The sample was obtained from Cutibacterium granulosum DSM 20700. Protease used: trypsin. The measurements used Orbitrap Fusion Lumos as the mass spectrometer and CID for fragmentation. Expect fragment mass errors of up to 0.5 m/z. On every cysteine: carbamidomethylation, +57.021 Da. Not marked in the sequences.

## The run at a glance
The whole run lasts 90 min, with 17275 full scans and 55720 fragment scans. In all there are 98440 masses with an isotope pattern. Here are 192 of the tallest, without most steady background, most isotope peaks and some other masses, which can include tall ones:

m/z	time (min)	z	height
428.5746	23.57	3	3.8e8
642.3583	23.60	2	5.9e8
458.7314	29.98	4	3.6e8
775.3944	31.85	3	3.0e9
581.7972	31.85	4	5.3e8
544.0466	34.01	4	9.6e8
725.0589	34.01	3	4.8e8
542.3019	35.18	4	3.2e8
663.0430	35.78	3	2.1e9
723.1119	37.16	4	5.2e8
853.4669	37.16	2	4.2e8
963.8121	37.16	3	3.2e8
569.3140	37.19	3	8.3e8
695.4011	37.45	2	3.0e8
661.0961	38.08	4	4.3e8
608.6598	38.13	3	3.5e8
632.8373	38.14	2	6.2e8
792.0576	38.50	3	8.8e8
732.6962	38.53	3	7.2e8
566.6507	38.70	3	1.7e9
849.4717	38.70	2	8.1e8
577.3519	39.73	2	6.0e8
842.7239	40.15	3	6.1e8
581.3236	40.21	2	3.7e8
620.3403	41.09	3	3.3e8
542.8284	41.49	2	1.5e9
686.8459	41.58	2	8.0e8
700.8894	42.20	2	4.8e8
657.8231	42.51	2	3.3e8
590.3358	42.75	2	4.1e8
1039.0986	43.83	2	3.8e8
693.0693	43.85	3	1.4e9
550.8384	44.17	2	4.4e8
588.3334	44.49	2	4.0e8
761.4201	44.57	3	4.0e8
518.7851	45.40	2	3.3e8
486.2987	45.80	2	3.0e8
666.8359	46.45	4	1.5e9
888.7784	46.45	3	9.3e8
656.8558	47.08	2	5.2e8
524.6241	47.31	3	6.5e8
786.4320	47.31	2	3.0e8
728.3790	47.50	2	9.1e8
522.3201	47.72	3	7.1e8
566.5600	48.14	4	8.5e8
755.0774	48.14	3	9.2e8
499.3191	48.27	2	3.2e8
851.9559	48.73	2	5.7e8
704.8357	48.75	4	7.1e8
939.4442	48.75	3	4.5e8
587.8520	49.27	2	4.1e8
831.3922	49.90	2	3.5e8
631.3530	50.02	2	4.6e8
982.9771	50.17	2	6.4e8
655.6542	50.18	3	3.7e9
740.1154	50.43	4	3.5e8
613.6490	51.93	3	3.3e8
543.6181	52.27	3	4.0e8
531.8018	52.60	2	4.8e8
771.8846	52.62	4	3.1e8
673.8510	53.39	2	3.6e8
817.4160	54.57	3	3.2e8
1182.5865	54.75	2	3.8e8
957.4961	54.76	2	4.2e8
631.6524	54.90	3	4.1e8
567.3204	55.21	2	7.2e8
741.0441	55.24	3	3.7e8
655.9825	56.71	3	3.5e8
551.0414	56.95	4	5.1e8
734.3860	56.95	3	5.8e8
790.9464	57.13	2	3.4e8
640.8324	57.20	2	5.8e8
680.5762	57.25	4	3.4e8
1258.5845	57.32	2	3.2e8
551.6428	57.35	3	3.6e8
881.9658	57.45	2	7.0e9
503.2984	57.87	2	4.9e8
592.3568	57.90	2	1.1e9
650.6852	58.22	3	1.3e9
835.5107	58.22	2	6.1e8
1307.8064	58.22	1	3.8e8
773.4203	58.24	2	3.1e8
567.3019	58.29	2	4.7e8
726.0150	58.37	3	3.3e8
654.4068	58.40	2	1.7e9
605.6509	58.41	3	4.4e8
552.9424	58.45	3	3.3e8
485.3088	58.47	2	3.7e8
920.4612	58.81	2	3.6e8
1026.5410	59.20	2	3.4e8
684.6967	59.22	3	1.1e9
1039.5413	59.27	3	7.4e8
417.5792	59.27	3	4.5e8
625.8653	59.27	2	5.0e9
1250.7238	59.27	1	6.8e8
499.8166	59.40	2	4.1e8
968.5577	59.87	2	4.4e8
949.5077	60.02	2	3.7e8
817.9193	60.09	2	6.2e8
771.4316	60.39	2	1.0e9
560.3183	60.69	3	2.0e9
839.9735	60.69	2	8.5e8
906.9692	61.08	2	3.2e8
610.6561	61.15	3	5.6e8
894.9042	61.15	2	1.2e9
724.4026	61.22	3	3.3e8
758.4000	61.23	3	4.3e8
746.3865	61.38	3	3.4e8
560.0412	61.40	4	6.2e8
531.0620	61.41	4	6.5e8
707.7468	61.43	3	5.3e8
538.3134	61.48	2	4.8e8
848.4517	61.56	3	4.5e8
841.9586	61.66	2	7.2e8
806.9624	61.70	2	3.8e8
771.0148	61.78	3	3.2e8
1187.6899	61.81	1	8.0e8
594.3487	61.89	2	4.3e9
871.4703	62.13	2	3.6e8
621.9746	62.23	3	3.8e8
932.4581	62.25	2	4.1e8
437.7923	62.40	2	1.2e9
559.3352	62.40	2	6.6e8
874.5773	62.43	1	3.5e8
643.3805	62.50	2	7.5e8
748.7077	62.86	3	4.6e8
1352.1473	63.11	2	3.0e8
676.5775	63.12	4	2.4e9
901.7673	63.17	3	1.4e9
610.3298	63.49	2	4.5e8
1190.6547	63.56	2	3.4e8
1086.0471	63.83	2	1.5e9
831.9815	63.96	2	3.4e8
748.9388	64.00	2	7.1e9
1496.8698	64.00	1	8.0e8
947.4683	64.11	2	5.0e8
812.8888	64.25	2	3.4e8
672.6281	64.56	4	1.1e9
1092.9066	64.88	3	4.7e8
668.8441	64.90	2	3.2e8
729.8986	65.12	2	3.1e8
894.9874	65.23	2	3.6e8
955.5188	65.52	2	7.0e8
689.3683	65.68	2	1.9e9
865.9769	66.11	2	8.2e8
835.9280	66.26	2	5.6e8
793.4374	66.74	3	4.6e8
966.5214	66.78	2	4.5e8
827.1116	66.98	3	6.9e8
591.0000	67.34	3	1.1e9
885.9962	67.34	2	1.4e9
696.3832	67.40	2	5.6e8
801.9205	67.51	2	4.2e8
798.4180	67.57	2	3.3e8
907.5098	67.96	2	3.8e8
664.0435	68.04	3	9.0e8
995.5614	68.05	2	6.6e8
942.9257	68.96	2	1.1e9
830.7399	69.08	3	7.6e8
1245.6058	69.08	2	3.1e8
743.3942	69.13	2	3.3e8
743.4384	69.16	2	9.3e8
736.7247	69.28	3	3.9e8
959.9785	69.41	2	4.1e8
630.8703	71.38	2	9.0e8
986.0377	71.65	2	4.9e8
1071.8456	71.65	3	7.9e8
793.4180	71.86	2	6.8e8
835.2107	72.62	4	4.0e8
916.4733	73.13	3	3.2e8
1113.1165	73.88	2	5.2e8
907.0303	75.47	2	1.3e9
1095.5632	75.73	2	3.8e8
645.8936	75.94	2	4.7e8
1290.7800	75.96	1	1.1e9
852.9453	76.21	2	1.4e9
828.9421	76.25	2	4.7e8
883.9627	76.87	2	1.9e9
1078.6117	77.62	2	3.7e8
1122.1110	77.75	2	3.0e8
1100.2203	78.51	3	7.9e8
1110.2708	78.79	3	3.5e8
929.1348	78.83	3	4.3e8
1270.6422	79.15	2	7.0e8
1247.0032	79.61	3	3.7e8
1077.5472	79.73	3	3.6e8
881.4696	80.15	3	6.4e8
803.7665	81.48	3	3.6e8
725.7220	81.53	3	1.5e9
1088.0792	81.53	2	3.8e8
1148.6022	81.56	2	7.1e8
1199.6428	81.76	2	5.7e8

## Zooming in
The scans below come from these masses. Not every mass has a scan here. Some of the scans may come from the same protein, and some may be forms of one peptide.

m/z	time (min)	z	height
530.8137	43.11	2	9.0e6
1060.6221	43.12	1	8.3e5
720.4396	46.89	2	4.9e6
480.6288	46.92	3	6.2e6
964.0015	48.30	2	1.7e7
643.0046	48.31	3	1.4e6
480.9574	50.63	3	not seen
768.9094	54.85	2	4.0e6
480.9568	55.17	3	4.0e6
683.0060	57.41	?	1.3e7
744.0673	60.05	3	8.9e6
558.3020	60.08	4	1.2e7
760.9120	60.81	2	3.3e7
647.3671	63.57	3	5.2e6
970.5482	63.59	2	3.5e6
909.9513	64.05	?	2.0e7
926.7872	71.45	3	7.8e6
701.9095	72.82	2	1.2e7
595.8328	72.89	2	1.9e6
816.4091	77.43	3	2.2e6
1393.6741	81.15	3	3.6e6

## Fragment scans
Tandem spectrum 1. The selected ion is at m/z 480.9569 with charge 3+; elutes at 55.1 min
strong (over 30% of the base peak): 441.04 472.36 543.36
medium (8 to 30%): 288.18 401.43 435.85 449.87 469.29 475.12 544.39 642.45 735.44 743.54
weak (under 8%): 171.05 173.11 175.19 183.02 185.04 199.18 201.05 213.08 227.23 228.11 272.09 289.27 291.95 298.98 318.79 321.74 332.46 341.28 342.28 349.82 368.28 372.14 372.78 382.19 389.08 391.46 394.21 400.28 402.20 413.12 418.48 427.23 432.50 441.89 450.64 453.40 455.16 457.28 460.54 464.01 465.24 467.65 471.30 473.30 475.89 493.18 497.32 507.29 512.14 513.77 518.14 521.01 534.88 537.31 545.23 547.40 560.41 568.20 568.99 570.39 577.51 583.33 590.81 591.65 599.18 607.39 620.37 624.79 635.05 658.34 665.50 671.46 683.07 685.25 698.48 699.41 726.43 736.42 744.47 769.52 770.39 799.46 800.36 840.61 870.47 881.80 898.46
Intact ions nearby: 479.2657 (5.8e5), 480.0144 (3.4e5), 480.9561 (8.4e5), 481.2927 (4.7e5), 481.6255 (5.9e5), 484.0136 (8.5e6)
Suggested sequence: VKNN(deam)LQTVAALLR, 75%; alternatively VKN(deam)NLQTVAALLR, 20%
The doubt is over which residue is modified.
Protein: histidine kinase (H641_02063, U1GIH1)
Peak labels (best match):
y5: 543.36
y4: 472.36
b8-H2O++: 441.04
precursor-H2O+++: 475.12
b8++: 449.87
y5 iso1: 544.39
y3: 401.43
y7: 743.54
y6: 642.45
y2: 288.18
b5: 570.39
y4 iso1: 473.30
b7: 799.46
b6: 698.48
y7 iso1: 744.47
b11++: 577.51
b6++: 349.82
y11++: 607.39
b7++: 400.28
b7 iso1: 800.36
b2: 228.11
y6++: 321.74
b8: 898.46

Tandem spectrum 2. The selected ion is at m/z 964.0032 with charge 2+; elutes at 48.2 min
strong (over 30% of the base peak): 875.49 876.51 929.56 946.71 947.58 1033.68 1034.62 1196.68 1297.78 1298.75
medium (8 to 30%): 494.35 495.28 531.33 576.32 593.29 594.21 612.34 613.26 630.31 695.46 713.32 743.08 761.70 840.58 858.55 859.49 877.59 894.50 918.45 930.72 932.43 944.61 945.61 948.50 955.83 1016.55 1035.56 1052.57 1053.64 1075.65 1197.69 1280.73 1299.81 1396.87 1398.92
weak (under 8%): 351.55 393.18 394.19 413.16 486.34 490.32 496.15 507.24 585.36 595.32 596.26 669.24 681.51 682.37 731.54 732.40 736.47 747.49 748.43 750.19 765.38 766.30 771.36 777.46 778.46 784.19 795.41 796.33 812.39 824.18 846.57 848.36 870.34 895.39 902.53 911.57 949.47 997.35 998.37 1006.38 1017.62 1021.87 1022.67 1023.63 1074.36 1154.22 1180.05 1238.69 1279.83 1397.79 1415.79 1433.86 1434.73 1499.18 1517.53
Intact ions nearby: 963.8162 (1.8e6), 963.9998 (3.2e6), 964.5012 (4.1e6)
Suggested sequence: VATTGTVTYASPNAVTAFR, 99%
Protein: histidine kinase (H641_02063, U1GIH1)
Peak labels:
y8: 875.49
b11-H2O: 1034.62
y10: 1033.68
y12: 1297.78
y12 iso1: 1298.75
y11: 1196.68
b7-H2O: 612.34
y11 iso1: 1197.69
y4: 494.35
y8-NH3: 858.55
b8-H2O: 713.32
y9-NH3: 945.61
b11-H2O iso1: 1035.56
b7: 630.31
y9-H2O: 944.61
b9: 894.50
b11: 1052.57
y8-NH3 iso1: 859.49
y10-NH3: 1016.55
y5: 593.29
y5-NH3: 576.32
y13: 1396.87
y12-NH3: 1280.73
b6: 531.33
y13 iso1: 1397.79
b15-H2O: 1415.79
y12-H2O: 1279.83
b9 iso1: 895.39
y10-NH3 iso1: 1017.62
b8: 731.54
y3: 393.18
b15: 1433.86

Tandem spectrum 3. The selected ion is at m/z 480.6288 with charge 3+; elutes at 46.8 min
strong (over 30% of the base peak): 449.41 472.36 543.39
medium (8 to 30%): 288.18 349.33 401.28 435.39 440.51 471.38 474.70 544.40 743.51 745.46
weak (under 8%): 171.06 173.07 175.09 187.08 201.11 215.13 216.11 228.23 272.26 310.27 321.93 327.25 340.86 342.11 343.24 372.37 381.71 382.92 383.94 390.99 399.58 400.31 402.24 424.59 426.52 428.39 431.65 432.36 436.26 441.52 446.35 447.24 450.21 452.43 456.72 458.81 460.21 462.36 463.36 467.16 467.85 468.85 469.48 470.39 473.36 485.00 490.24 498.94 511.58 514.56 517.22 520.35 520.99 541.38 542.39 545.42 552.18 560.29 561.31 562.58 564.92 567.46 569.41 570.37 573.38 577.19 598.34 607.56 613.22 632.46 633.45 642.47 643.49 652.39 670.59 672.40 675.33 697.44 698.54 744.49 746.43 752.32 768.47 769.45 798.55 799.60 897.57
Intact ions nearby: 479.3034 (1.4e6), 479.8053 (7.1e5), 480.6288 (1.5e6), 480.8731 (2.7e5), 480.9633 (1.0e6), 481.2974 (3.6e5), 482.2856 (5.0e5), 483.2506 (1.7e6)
Suggested sequence: VKNNLQTVAALLR, 99%
Protein: histidine kinase (H641_02063, U1GIH1)
Peak labels:
y5: 543.39
y4: 472.36
b8++: 449.41
precursor-H2O+++: 474.70
y5 iso1: 544.40
b8-H2O++: 440.51
y7: 743.51
y3: 401.28
y2: 288.18
b6++: 349.33
y6: 642.47
y7 iso1: 744.49
b6: 697.44
b5: 569.41
y4 iso1: 473.36
y7++: 372.37
b7: 798.55
y3 iso1: 402.24
b10++: 520.35
b2: 228.23
y1: 175.09
y6 iso1: 643.49
b6 iso1: 698.54
b5 iso1: 570.37
b8: 897.57
b7 iso1: 799.60

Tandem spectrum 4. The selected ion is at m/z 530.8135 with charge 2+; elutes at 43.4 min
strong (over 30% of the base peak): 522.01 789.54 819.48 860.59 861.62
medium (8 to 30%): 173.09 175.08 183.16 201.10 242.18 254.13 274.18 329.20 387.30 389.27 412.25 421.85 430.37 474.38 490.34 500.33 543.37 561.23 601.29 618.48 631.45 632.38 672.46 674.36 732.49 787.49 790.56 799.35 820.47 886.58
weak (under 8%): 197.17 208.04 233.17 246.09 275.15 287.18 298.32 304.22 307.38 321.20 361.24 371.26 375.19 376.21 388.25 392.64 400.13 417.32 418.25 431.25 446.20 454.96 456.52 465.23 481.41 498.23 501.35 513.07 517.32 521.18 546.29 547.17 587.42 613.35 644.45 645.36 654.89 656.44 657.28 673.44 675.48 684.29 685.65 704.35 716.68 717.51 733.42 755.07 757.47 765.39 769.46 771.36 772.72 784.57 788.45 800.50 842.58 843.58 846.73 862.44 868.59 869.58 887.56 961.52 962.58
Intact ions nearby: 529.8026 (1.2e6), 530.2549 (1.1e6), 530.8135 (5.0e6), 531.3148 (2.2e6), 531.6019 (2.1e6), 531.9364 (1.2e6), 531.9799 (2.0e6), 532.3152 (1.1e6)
Suggested sequence: VTAGTMLLVR, 99%
Protein: histidine kinase (H641_02063, U1GIH1)
Peak labels:
precursor-H2O++: 522.01
y8: 860.59
y8 iso1: 861.62
y7: 789.54
y3: 387.30
b2: 201.10
y5: 631.45
b3-H2O: 254.13
y4: 500.33
y2: 274.18
y1: 175.08
b9: 886.58
y7 iso1: 790.56
a2: 173.09
b5: 430.37
y6: 732.49
b8: 787.49
b6: 561.23
b6-H2O: 543.37
b5-H2O: 412.25
b2-H2O: 183.16
b4: 329.20
y5 iso1: 632.38
b7: 674.36
b8-H2O: 769.46
b9 iso1: 887.56
y8-H2O: 842.58
y4 iso1: 501.35
b7-H2O: 656.44
y9: 961.52
b9-H2O: 868.59
y9 iso1: 962.58
b5 iso1: 431.25
b7-H2O iso1: 657.28
b7 iso1: 675.48
y3 iso1: 388.25
y6 iso1: 733.42
b8 iso1: 788.45

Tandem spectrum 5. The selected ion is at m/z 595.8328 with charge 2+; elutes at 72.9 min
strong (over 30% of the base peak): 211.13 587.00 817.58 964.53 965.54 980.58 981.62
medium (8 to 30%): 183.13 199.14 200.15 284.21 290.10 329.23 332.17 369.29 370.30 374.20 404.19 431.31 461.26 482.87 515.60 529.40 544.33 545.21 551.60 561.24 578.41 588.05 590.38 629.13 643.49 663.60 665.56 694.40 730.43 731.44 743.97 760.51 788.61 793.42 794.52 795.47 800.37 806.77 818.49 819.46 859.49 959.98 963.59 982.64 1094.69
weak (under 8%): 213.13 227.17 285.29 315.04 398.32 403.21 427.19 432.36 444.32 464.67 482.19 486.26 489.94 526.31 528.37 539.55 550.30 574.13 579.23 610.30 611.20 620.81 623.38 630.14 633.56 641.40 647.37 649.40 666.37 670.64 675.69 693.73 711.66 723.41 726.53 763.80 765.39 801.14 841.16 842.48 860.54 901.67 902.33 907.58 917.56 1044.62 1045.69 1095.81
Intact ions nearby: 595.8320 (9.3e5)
Suggested sequence: PLYSWLVGQK, 99%
Protein: histidine kinase (H641_02063, U1GIH1)
Peak labels:
y8: 980.58
y8 iso1: 981.62
b2: 211.13
y7: 817.58
precursor-H2O++: 587.00
y3: 332.17
y7 iso1: 818.49
y6: 730.43
a2: 183.13
b3: 374.20
y5: 544.33
y4: 431.31
b7: 859.49
y6 iso1: 731.44
b6: 760.51
b4: 461.26
y5-H2O: 526.31
b7 iso1: 860.54
b9: 1044.62
b5: 647.37

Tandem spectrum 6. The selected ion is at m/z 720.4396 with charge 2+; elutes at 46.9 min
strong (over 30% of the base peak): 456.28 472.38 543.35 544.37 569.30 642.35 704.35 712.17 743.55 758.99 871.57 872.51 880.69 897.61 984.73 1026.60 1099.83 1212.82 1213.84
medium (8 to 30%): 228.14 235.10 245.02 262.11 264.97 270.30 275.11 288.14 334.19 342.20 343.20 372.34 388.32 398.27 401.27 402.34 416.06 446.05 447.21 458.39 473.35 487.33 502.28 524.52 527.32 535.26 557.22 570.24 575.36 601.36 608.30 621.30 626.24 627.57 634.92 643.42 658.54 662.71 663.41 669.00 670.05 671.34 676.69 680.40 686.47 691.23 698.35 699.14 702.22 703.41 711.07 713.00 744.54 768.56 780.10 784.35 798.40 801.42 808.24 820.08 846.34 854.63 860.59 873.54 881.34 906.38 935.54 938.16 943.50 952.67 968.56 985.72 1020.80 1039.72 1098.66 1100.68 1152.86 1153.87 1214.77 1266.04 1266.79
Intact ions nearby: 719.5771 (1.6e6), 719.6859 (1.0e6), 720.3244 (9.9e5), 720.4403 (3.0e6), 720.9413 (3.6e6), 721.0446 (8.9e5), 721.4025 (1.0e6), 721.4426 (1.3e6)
Same neutral mass as scan 3, at another charge and at about the same time. Recurring here: that scan's b8, y2, y3, y4, y5, y6, y7 and y7++.
Suggested sequence: VKNNLQTVAALLR, 99%
Protein: histidine kinase (H641_02063, U1GIH1)
Peak labels:
y5: 543.35
y8: 871.57
y11: 1212.82
y7: 743.55
y11 iso1: 1213.84
y4: 472.38
b8: 897.61
y6: 642.35
y9: 984.73
b4: 456.28
b5: 569.30
y5 iso1: 544.37
y10: 1098.66
b3: 342.20
y7 iso1: 744.54
b9: 968.56
y9 iso1: 985.72
b7: 798.40
y6 iso1: 643.42
y3: 401.27
y2: 288.14
y4 iso1: 473.35
y7++: 372.34
b2: 228.14
b6-NH3: 680.40

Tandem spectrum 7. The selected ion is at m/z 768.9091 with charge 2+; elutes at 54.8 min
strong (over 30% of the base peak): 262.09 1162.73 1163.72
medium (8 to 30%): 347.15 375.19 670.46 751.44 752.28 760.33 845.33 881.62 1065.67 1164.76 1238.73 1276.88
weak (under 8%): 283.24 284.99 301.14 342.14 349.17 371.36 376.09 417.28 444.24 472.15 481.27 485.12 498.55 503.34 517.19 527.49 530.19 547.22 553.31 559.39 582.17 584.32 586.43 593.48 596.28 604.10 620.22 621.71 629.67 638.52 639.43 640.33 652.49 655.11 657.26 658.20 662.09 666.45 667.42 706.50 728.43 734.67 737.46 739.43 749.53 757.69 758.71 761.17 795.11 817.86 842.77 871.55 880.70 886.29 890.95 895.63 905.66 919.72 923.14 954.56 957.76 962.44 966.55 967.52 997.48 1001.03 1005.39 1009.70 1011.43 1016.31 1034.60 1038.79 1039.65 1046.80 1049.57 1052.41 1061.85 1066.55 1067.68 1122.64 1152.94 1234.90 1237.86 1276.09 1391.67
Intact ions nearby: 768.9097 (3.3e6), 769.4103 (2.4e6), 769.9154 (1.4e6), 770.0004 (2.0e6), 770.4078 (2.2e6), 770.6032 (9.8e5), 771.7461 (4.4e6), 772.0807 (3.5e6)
Suggested sequence: GGM(ox)LPGGALTYSLGVK, 99%
Protein: Phosphoribosyl transferase domain-containing protein (H641_07622, U1GBU3)
Peak labels:
y12: 1162.73
y12 iso1: 1163.72
b3: 262.09
b4: 375.19
a4: 347.15
y11: 1065.67
b9-H2O: 752.28
b8: 657.26
y5: 503.34
b5: 472.15
b11: 1034.60
b4 iso1: 376.09
b7: 586.43
b10: 871.55
y6: 666.45
a5: 444.24
y7-H2O: 749.53
b8 iso1: 658.20
y11 iso1: 1066.55

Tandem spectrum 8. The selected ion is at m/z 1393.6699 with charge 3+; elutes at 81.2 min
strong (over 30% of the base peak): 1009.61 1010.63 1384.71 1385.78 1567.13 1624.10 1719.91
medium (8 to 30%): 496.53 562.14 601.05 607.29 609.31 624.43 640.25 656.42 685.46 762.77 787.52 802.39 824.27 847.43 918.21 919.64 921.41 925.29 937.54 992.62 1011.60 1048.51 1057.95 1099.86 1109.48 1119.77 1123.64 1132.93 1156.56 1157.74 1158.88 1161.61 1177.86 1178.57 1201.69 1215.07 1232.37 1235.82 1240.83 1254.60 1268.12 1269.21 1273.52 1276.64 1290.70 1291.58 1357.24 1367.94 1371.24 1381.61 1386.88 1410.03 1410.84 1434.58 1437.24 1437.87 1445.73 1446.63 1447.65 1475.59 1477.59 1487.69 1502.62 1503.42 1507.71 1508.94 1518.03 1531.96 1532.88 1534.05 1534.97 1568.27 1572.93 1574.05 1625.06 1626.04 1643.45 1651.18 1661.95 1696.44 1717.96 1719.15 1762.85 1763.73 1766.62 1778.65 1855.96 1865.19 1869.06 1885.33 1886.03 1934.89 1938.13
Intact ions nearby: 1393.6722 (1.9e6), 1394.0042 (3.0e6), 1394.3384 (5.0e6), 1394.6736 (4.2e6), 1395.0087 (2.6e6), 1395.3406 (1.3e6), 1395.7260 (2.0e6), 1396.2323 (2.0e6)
Suggested sequence: APGSTEDNYLEIANILSEMLYHGEFPMFPSSNPALAPR, 90%
Protein: histidine kinase (H641_02063, U1GIH1)
Peak labels:
y10: 1009.61
y10 iso1: 1010.63
y13: 1384.71
y14 iso1: 1532.88
y14: 1531.96
y6: 624.43
y11: 1156.56
b12: 1290.70
y16: 1717.96
y25++: 1410.03
y11 iso1: 1157.74
y16 iso1: 1719.15
b32++: 1778.65
b7-H2O: 640.25
b26-H2O++: 1437.87
b10: 1048.51

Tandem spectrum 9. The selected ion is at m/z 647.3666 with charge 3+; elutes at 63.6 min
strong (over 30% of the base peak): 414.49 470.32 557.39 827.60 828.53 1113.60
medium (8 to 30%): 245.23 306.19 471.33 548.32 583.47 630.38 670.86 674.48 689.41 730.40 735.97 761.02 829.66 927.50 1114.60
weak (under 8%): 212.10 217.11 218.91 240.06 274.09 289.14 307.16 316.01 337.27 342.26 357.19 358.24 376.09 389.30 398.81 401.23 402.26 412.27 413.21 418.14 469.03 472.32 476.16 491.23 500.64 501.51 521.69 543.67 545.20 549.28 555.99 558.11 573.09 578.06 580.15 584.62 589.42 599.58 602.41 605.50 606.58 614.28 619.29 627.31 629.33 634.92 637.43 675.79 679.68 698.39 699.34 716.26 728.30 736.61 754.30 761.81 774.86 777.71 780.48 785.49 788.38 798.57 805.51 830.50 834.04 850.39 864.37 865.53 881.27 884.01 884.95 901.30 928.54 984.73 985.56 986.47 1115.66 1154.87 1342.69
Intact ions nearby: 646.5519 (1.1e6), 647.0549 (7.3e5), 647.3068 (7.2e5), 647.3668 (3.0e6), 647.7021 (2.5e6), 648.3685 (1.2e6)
Suggested sequence: KLGLTGDLEGEPFLPVVR, 98%
Protein: histidine kinase (H641_02063, U1GIH1)
Peak labels:
y7: 827.60
y7++: 414.49
b11: 1113.60
y4: 470.32
y7 iso1: 828.53
b11++: 557.39
b11 iso1: 1114.60
y5: 583.47
b11-H2O++: 548.32
b14++: 735.97
y4 iso1: 471.33
y6: 730.40
b9: 927.50
y5 iso1: 584.62
b8-H2O: 780.48
b4: 412.27
b16++: 834.04
b8: 798.57

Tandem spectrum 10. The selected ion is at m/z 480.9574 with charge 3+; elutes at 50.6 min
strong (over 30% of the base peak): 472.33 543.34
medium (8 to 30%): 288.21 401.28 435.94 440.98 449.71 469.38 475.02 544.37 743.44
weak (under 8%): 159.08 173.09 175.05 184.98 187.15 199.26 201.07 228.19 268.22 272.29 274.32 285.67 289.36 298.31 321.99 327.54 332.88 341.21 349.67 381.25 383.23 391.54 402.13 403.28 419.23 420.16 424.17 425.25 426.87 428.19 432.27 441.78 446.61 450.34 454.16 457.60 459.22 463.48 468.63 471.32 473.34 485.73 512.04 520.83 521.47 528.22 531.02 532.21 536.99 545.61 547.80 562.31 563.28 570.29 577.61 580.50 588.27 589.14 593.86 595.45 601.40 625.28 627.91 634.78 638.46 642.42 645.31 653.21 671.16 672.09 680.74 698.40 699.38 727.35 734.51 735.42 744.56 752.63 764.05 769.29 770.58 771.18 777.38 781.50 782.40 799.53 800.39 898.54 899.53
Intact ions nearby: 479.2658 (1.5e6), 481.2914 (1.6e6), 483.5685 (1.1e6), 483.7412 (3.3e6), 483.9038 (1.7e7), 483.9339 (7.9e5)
Relative to scan 6, the neutral mass is about 0.99 Da heavier. Shared peaks include that scan's b2, y2, y3, y4, y5, y6 and y7.
Suggested sequence: VKNN(deam)LQTVAALLR, 50%; alternatively VKN(deam)NLQTVAALLR, 45%
The doubt is over which residue is modified.
Protein: histidine kinase (H641_02063, U1GIH1)
Peak labels (best match):
y5: 543.34
y4: 472.33
y5 iso1: 544.37
b8-H2O++: 440.98
b8++: 449.71
precursor-H2O+++: 475.02
y7: 743.44
y3: 401.28
y2: 288.21
y6: 642.42
b6++: 349.67
y4 iso1: 473.34
b7: 799.53
b2: 228.19
b6: 698.40
y7 iso1: 744.56
y3 iso1: 402.13
b7 iso1: 800.39
b5: 570.29
b6 iso1: 699.38
b8: 898.54
b10++: 520.83
b8 iso1: 899.53

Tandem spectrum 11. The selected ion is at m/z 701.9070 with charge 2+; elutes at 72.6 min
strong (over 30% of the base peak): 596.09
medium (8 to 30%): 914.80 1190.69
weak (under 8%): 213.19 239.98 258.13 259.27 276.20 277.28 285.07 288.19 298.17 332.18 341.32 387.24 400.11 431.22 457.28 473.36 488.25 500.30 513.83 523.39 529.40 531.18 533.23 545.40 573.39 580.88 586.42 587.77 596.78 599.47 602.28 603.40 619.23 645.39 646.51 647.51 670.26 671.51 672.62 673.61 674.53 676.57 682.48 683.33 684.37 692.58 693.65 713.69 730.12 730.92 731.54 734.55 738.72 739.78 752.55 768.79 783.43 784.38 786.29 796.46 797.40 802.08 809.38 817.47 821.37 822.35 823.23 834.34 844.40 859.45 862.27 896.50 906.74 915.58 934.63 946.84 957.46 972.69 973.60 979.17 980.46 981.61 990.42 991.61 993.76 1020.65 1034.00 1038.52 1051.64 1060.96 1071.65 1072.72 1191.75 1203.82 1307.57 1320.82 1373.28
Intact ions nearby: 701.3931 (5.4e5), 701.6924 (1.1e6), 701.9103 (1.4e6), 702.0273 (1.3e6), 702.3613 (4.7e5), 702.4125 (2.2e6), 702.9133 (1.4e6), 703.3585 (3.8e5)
Against scan 5, this peptide measures about 212.15 Da heavier. Recurring here: that scan's y3, y4, y7 and y8. Moved by the same mass: that scan's b3 to 586.42 (b5 here), b5 to 859.45 (b7 here), b6 to 972.69 (b8 here), b7 to 1071.65 (b9 here).
Suggested sequence: VIPLYSWLVGQK, 99%
Protein: histidine kinase (H641_02063, U1GIH1)
Peak labels:
y10++: 596.09
y10: 1190.69
y8: 980.46
y10 iso1: 1191.75
y3: 332.18
y4: 431.22
y2-NH3: 258.13
b5: 586.42
y7: 817.47
y8 iso1: 981.61
b9: 1071.65
b7: 859.45
b8: 972.69

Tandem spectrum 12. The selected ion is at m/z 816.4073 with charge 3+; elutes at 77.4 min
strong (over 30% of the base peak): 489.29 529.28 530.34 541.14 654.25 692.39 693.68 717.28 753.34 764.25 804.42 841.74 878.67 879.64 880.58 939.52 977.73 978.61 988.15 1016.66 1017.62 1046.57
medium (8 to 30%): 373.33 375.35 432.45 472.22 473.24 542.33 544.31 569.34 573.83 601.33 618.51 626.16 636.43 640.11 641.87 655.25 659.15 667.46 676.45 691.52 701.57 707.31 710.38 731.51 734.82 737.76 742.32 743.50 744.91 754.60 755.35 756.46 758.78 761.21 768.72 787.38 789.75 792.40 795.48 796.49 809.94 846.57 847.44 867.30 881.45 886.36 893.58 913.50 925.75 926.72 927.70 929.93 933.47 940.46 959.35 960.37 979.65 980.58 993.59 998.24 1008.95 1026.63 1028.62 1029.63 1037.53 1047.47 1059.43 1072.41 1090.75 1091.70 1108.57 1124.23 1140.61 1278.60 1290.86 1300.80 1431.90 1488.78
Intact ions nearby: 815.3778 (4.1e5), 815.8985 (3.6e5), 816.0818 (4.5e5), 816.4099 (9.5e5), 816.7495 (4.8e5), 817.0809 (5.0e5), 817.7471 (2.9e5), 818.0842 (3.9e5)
Suggested sequence: SLCTDVQEIGQSIGLDLEGGSLR, 99%
Protein: histidine kinase (H641_02063, U1GIH1)
Peak labels:
y5: 489.29
y10: 1016.66
b9: 1046.57
b7: 804.42
y10 iso1: 1017.62
y14++: 701.57
y8: 846.57
y7: 731.51
b14++: 744.91
b8: 933.47
b6: 676.45
y3: 375.35
b9 iso1: 1047.47
b7-NH3: 787.38
y19++: 993.59
y8 iso1: 847.44
y6: 618.51
y21++: 1124.23
y4: 432.45
y6-NH3: 601.33
b14: 1488.78

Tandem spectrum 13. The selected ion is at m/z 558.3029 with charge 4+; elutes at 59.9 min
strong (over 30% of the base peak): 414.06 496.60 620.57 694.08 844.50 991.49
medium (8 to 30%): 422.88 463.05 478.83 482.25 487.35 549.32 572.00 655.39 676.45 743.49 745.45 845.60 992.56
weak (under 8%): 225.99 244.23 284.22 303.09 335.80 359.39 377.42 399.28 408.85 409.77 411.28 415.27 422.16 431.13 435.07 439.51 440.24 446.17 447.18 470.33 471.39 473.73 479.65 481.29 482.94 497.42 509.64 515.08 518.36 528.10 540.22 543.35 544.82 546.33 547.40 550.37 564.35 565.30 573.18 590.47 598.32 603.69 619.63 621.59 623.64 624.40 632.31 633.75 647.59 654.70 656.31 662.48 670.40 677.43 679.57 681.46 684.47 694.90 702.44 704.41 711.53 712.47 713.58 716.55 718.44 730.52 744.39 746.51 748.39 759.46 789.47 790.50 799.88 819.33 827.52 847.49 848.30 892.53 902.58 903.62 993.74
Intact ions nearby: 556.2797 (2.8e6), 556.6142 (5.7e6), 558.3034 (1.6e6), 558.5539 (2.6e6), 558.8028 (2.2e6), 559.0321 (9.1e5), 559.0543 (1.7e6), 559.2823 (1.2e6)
Suggested sequence: TTDKWIVFPWSAKPPVMAR, 99%
Protein: Phosphoribosyl transferase domain-containing protein (H641_07622, U1GBU3)
Peak labels:
y11++: 620.57
y11+++: 414.06
b7: 844.50
b8: 991.49
y12++: 694.08
b8++: 496.60
b8 iso1: 992.56
y12+++: 463.05
y10++: 572.00
y9++: 478.83
b7++: 422.88
b6: 745.45
y13++: 743.49
b7 iso1: 845.60
b8-H2O++: 487.35
b6 iso1: 746.51
y6: 670.40
b4: 446.17
b5: 632.31

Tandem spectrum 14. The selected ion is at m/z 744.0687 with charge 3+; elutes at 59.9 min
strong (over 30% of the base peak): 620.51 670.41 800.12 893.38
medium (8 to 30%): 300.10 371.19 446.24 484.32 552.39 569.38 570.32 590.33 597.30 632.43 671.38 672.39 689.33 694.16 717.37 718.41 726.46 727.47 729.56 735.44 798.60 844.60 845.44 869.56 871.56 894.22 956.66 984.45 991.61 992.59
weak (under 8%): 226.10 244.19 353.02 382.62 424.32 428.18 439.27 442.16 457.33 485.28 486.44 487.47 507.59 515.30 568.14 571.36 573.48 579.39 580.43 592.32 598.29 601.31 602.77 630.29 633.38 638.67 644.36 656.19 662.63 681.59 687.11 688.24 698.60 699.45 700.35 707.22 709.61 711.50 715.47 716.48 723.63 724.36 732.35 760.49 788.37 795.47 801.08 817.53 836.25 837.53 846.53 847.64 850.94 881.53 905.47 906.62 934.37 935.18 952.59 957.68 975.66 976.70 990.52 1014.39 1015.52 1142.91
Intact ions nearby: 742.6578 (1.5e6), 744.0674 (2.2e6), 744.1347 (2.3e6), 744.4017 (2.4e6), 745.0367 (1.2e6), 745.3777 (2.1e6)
Same neutral mass as scan 13, at another charge and at about the same time. The peaks in common include scan 13's b4, b5, b7, b8, y6, y11++ and y12++.
Suggested sequence: TTDKWIVFPWSAKPPVMAR, 99%
Protein: Phosphoribosyl transferase domain-containing protein (H641_07622, U1GBU3)
Peak labels:
y6: 670.41
y15++: 893.38
y14++: 800.12
y11++: 620.51
y6 iso1: 671.38
b8: 991.61
y9: 956.66
b7: 844.60
b5: 632.43
y12++: 694.16
b4: 446.24
b6-H2O: 727.47
b8 iso1: 992.59
b7 iso1: 845.44
y8: 869.56
y7: 798.60
b3-H2O: 300.10
y5: 573.48
y9 iso1: 957.68
b5 iso1: 633.38

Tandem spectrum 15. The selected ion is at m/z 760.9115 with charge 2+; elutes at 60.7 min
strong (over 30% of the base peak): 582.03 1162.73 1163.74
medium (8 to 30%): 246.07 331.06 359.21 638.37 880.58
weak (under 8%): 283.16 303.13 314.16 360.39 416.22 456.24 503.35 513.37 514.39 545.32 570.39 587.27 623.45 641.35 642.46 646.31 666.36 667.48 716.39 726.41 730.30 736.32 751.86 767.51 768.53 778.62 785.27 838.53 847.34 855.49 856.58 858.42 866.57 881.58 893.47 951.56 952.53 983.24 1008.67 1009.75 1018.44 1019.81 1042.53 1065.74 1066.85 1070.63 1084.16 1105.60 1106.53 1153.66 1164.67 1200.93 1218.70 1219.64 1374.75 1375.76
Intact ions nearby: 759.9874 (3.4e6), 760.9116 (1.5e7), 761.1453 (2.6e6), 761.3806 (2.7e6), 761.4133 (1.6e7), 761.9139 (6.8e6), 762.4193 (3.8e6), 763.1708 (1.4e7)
Against scan 7, this peptide measures about 16.00 Da lighter. The peaks in common include scan 7's y5, y6, y11 and y12. Shifted by that mass: scan 7's b3 to 246.07, b4 to 359.21, b7 to 570.39, b8 to 641.35, b10 to 855.49.
Suggested sequence: GGMLPGGALTYSLGVK, 99%
Protein: Phosphoribosyl transferase domain-containing protein (H641_07622, U1GBU3)
Peak labels:
y12: 1162.73
y12++: 582.03
y12 iso1: 1163.74
b4: 359.21
b3: 246.07
y8: 880.58
y13++: 638.37
b8: 641.35
y7: 767.51
y5: 503.35
y11: 1065.74
b10: 855.49
y6: 666.36
y9: 951.56
b8 iso1: 642.46
b7: 570.39
y8 iso1: 881.58
y7 iso1: 768.53
y10: 1008.67
y10 iso1: 1009.75
b15: 1374.75
a9: 726.41
b9-H2O: 736.32
b10 iso1: 856.58
y9 iso1: 952.53
y11 iso1: 1066.85
b4 iso1: 360.39
b15 iso1: 1375.76
y6 iso1: 667.48

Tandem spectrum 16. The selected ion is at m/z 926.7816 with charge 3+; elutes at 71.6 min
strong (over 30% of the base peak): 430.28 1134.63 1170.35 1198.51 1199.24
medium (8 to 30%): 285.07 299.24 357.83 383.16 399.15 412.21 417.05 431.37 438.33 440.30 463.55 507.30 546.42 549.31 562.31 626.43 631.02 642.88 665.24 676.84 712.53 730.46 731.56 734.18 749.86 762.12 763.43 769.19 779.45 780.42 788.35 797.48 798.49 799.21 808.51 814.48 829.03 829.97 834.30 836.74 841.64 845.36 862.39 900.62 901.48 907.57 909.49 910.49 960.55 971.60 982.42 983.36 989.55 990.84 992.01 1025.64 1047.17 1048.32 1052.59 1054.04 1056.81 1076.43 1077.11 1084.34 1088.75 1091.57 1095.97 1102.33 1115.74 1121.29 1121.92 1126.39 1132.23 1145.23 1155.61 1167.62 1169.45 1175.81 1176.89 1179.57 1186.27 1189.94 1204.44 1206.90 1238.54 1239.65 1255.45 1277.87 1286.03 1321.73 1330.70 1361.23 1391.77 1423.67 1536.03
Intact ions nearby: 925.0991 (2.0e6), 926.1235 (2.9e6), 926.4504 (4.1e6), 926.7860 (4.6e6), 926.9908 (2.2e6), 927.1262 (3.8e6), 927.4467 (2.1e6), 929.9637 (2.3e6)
Suggested sequence: unassigned

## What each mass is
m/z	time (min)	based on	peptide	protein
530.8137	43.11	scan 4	VTAGTMLLVR	histidine kinase (U1GIH1)
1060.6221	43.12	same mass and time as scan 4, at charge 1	VTAGTMLLVR	histidine kinase (U1GIH1)
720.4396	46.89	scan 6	VKNNLQTVAALLR	histidine kinase (U1GIH1)
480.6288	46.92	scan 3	VKNNLQTVAALLR	histidine kinase (U1GIH1)
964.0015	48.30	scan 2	VATTGTVTYASPNAVTAFR	histidine kinase (U1GIH1)
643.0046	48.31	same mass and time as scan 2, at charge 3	VATTGTVTYASPNAVTAFR	histidine kinase (U1GIH1)
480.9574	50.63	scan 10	VKNN(deam)LQTVAALLR (site uncertain)	histidine kinase (U1GIH1)
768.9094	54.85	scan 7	GGM(ox)LPGGALTYSLGVK	Phosphoribosyl transferase domain-containing protein (U1GBU3)
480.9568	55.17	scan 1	VKNN(deam)LQTVAALLR (site uncertain)	histidine kinase (U1GIH1)
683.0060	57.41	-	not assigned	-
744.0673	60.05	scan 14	TTDKWIVFPWSAKPPVMAR	Phosphoribosyl transferase domain-containing protein (U1GBU3)
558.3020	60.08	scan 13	TTDKWIVFPWSAKPPVMAR	Phosphoribosyl transferase domain-containing protein (U1GBU3)
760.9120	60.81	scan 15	GGMLPGGALTYSLGVK	Phosphoribosyl transferase domain-containing protein (U1GBU3)
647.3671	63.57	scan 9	KLGLTGDLEGEPFLPVVR	histidine kinase (U1GIH1)
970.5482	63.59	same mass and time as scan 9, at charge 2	KLGLTGDLEGEPFLPVVR	histidine kinase (U1GIH1)
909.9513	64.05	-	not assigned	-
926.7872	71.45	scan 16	not assigned	-
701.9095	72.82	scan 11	VIPLYSWLVGQK	histidine kinase (U1GIH1)
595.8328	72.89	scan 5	PLYSWLVGQK	histidine kinase (U1GIH1)
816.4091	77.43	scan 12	SLCTDVQEIGQSIGLDLEGGSLR	histidine kinase (U1GIH1)
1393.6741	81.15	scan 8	APGSTEDNYLEIANILSEMLYHGEFPMFPSSNPALAPR	histidine kinase (U1GIH1)

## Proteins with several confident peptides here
- Scans 1, 2, 3, 4, 5, 6, 8, 9, 10, 11 and 12: 8 peptides of histidine kinase (H641_02063, U1GIH1). These scans cover residues 135-172, 180-239, 254-275 and 301-313 of its 491 residues.
- Scans 7, 13, 14 and 15: 2 peptides of Phosphoribosyl transferase domain-containing protein (H641_07622, U1GBU3). These scans cover residues 49-64 and 149-167 of its 168 residues.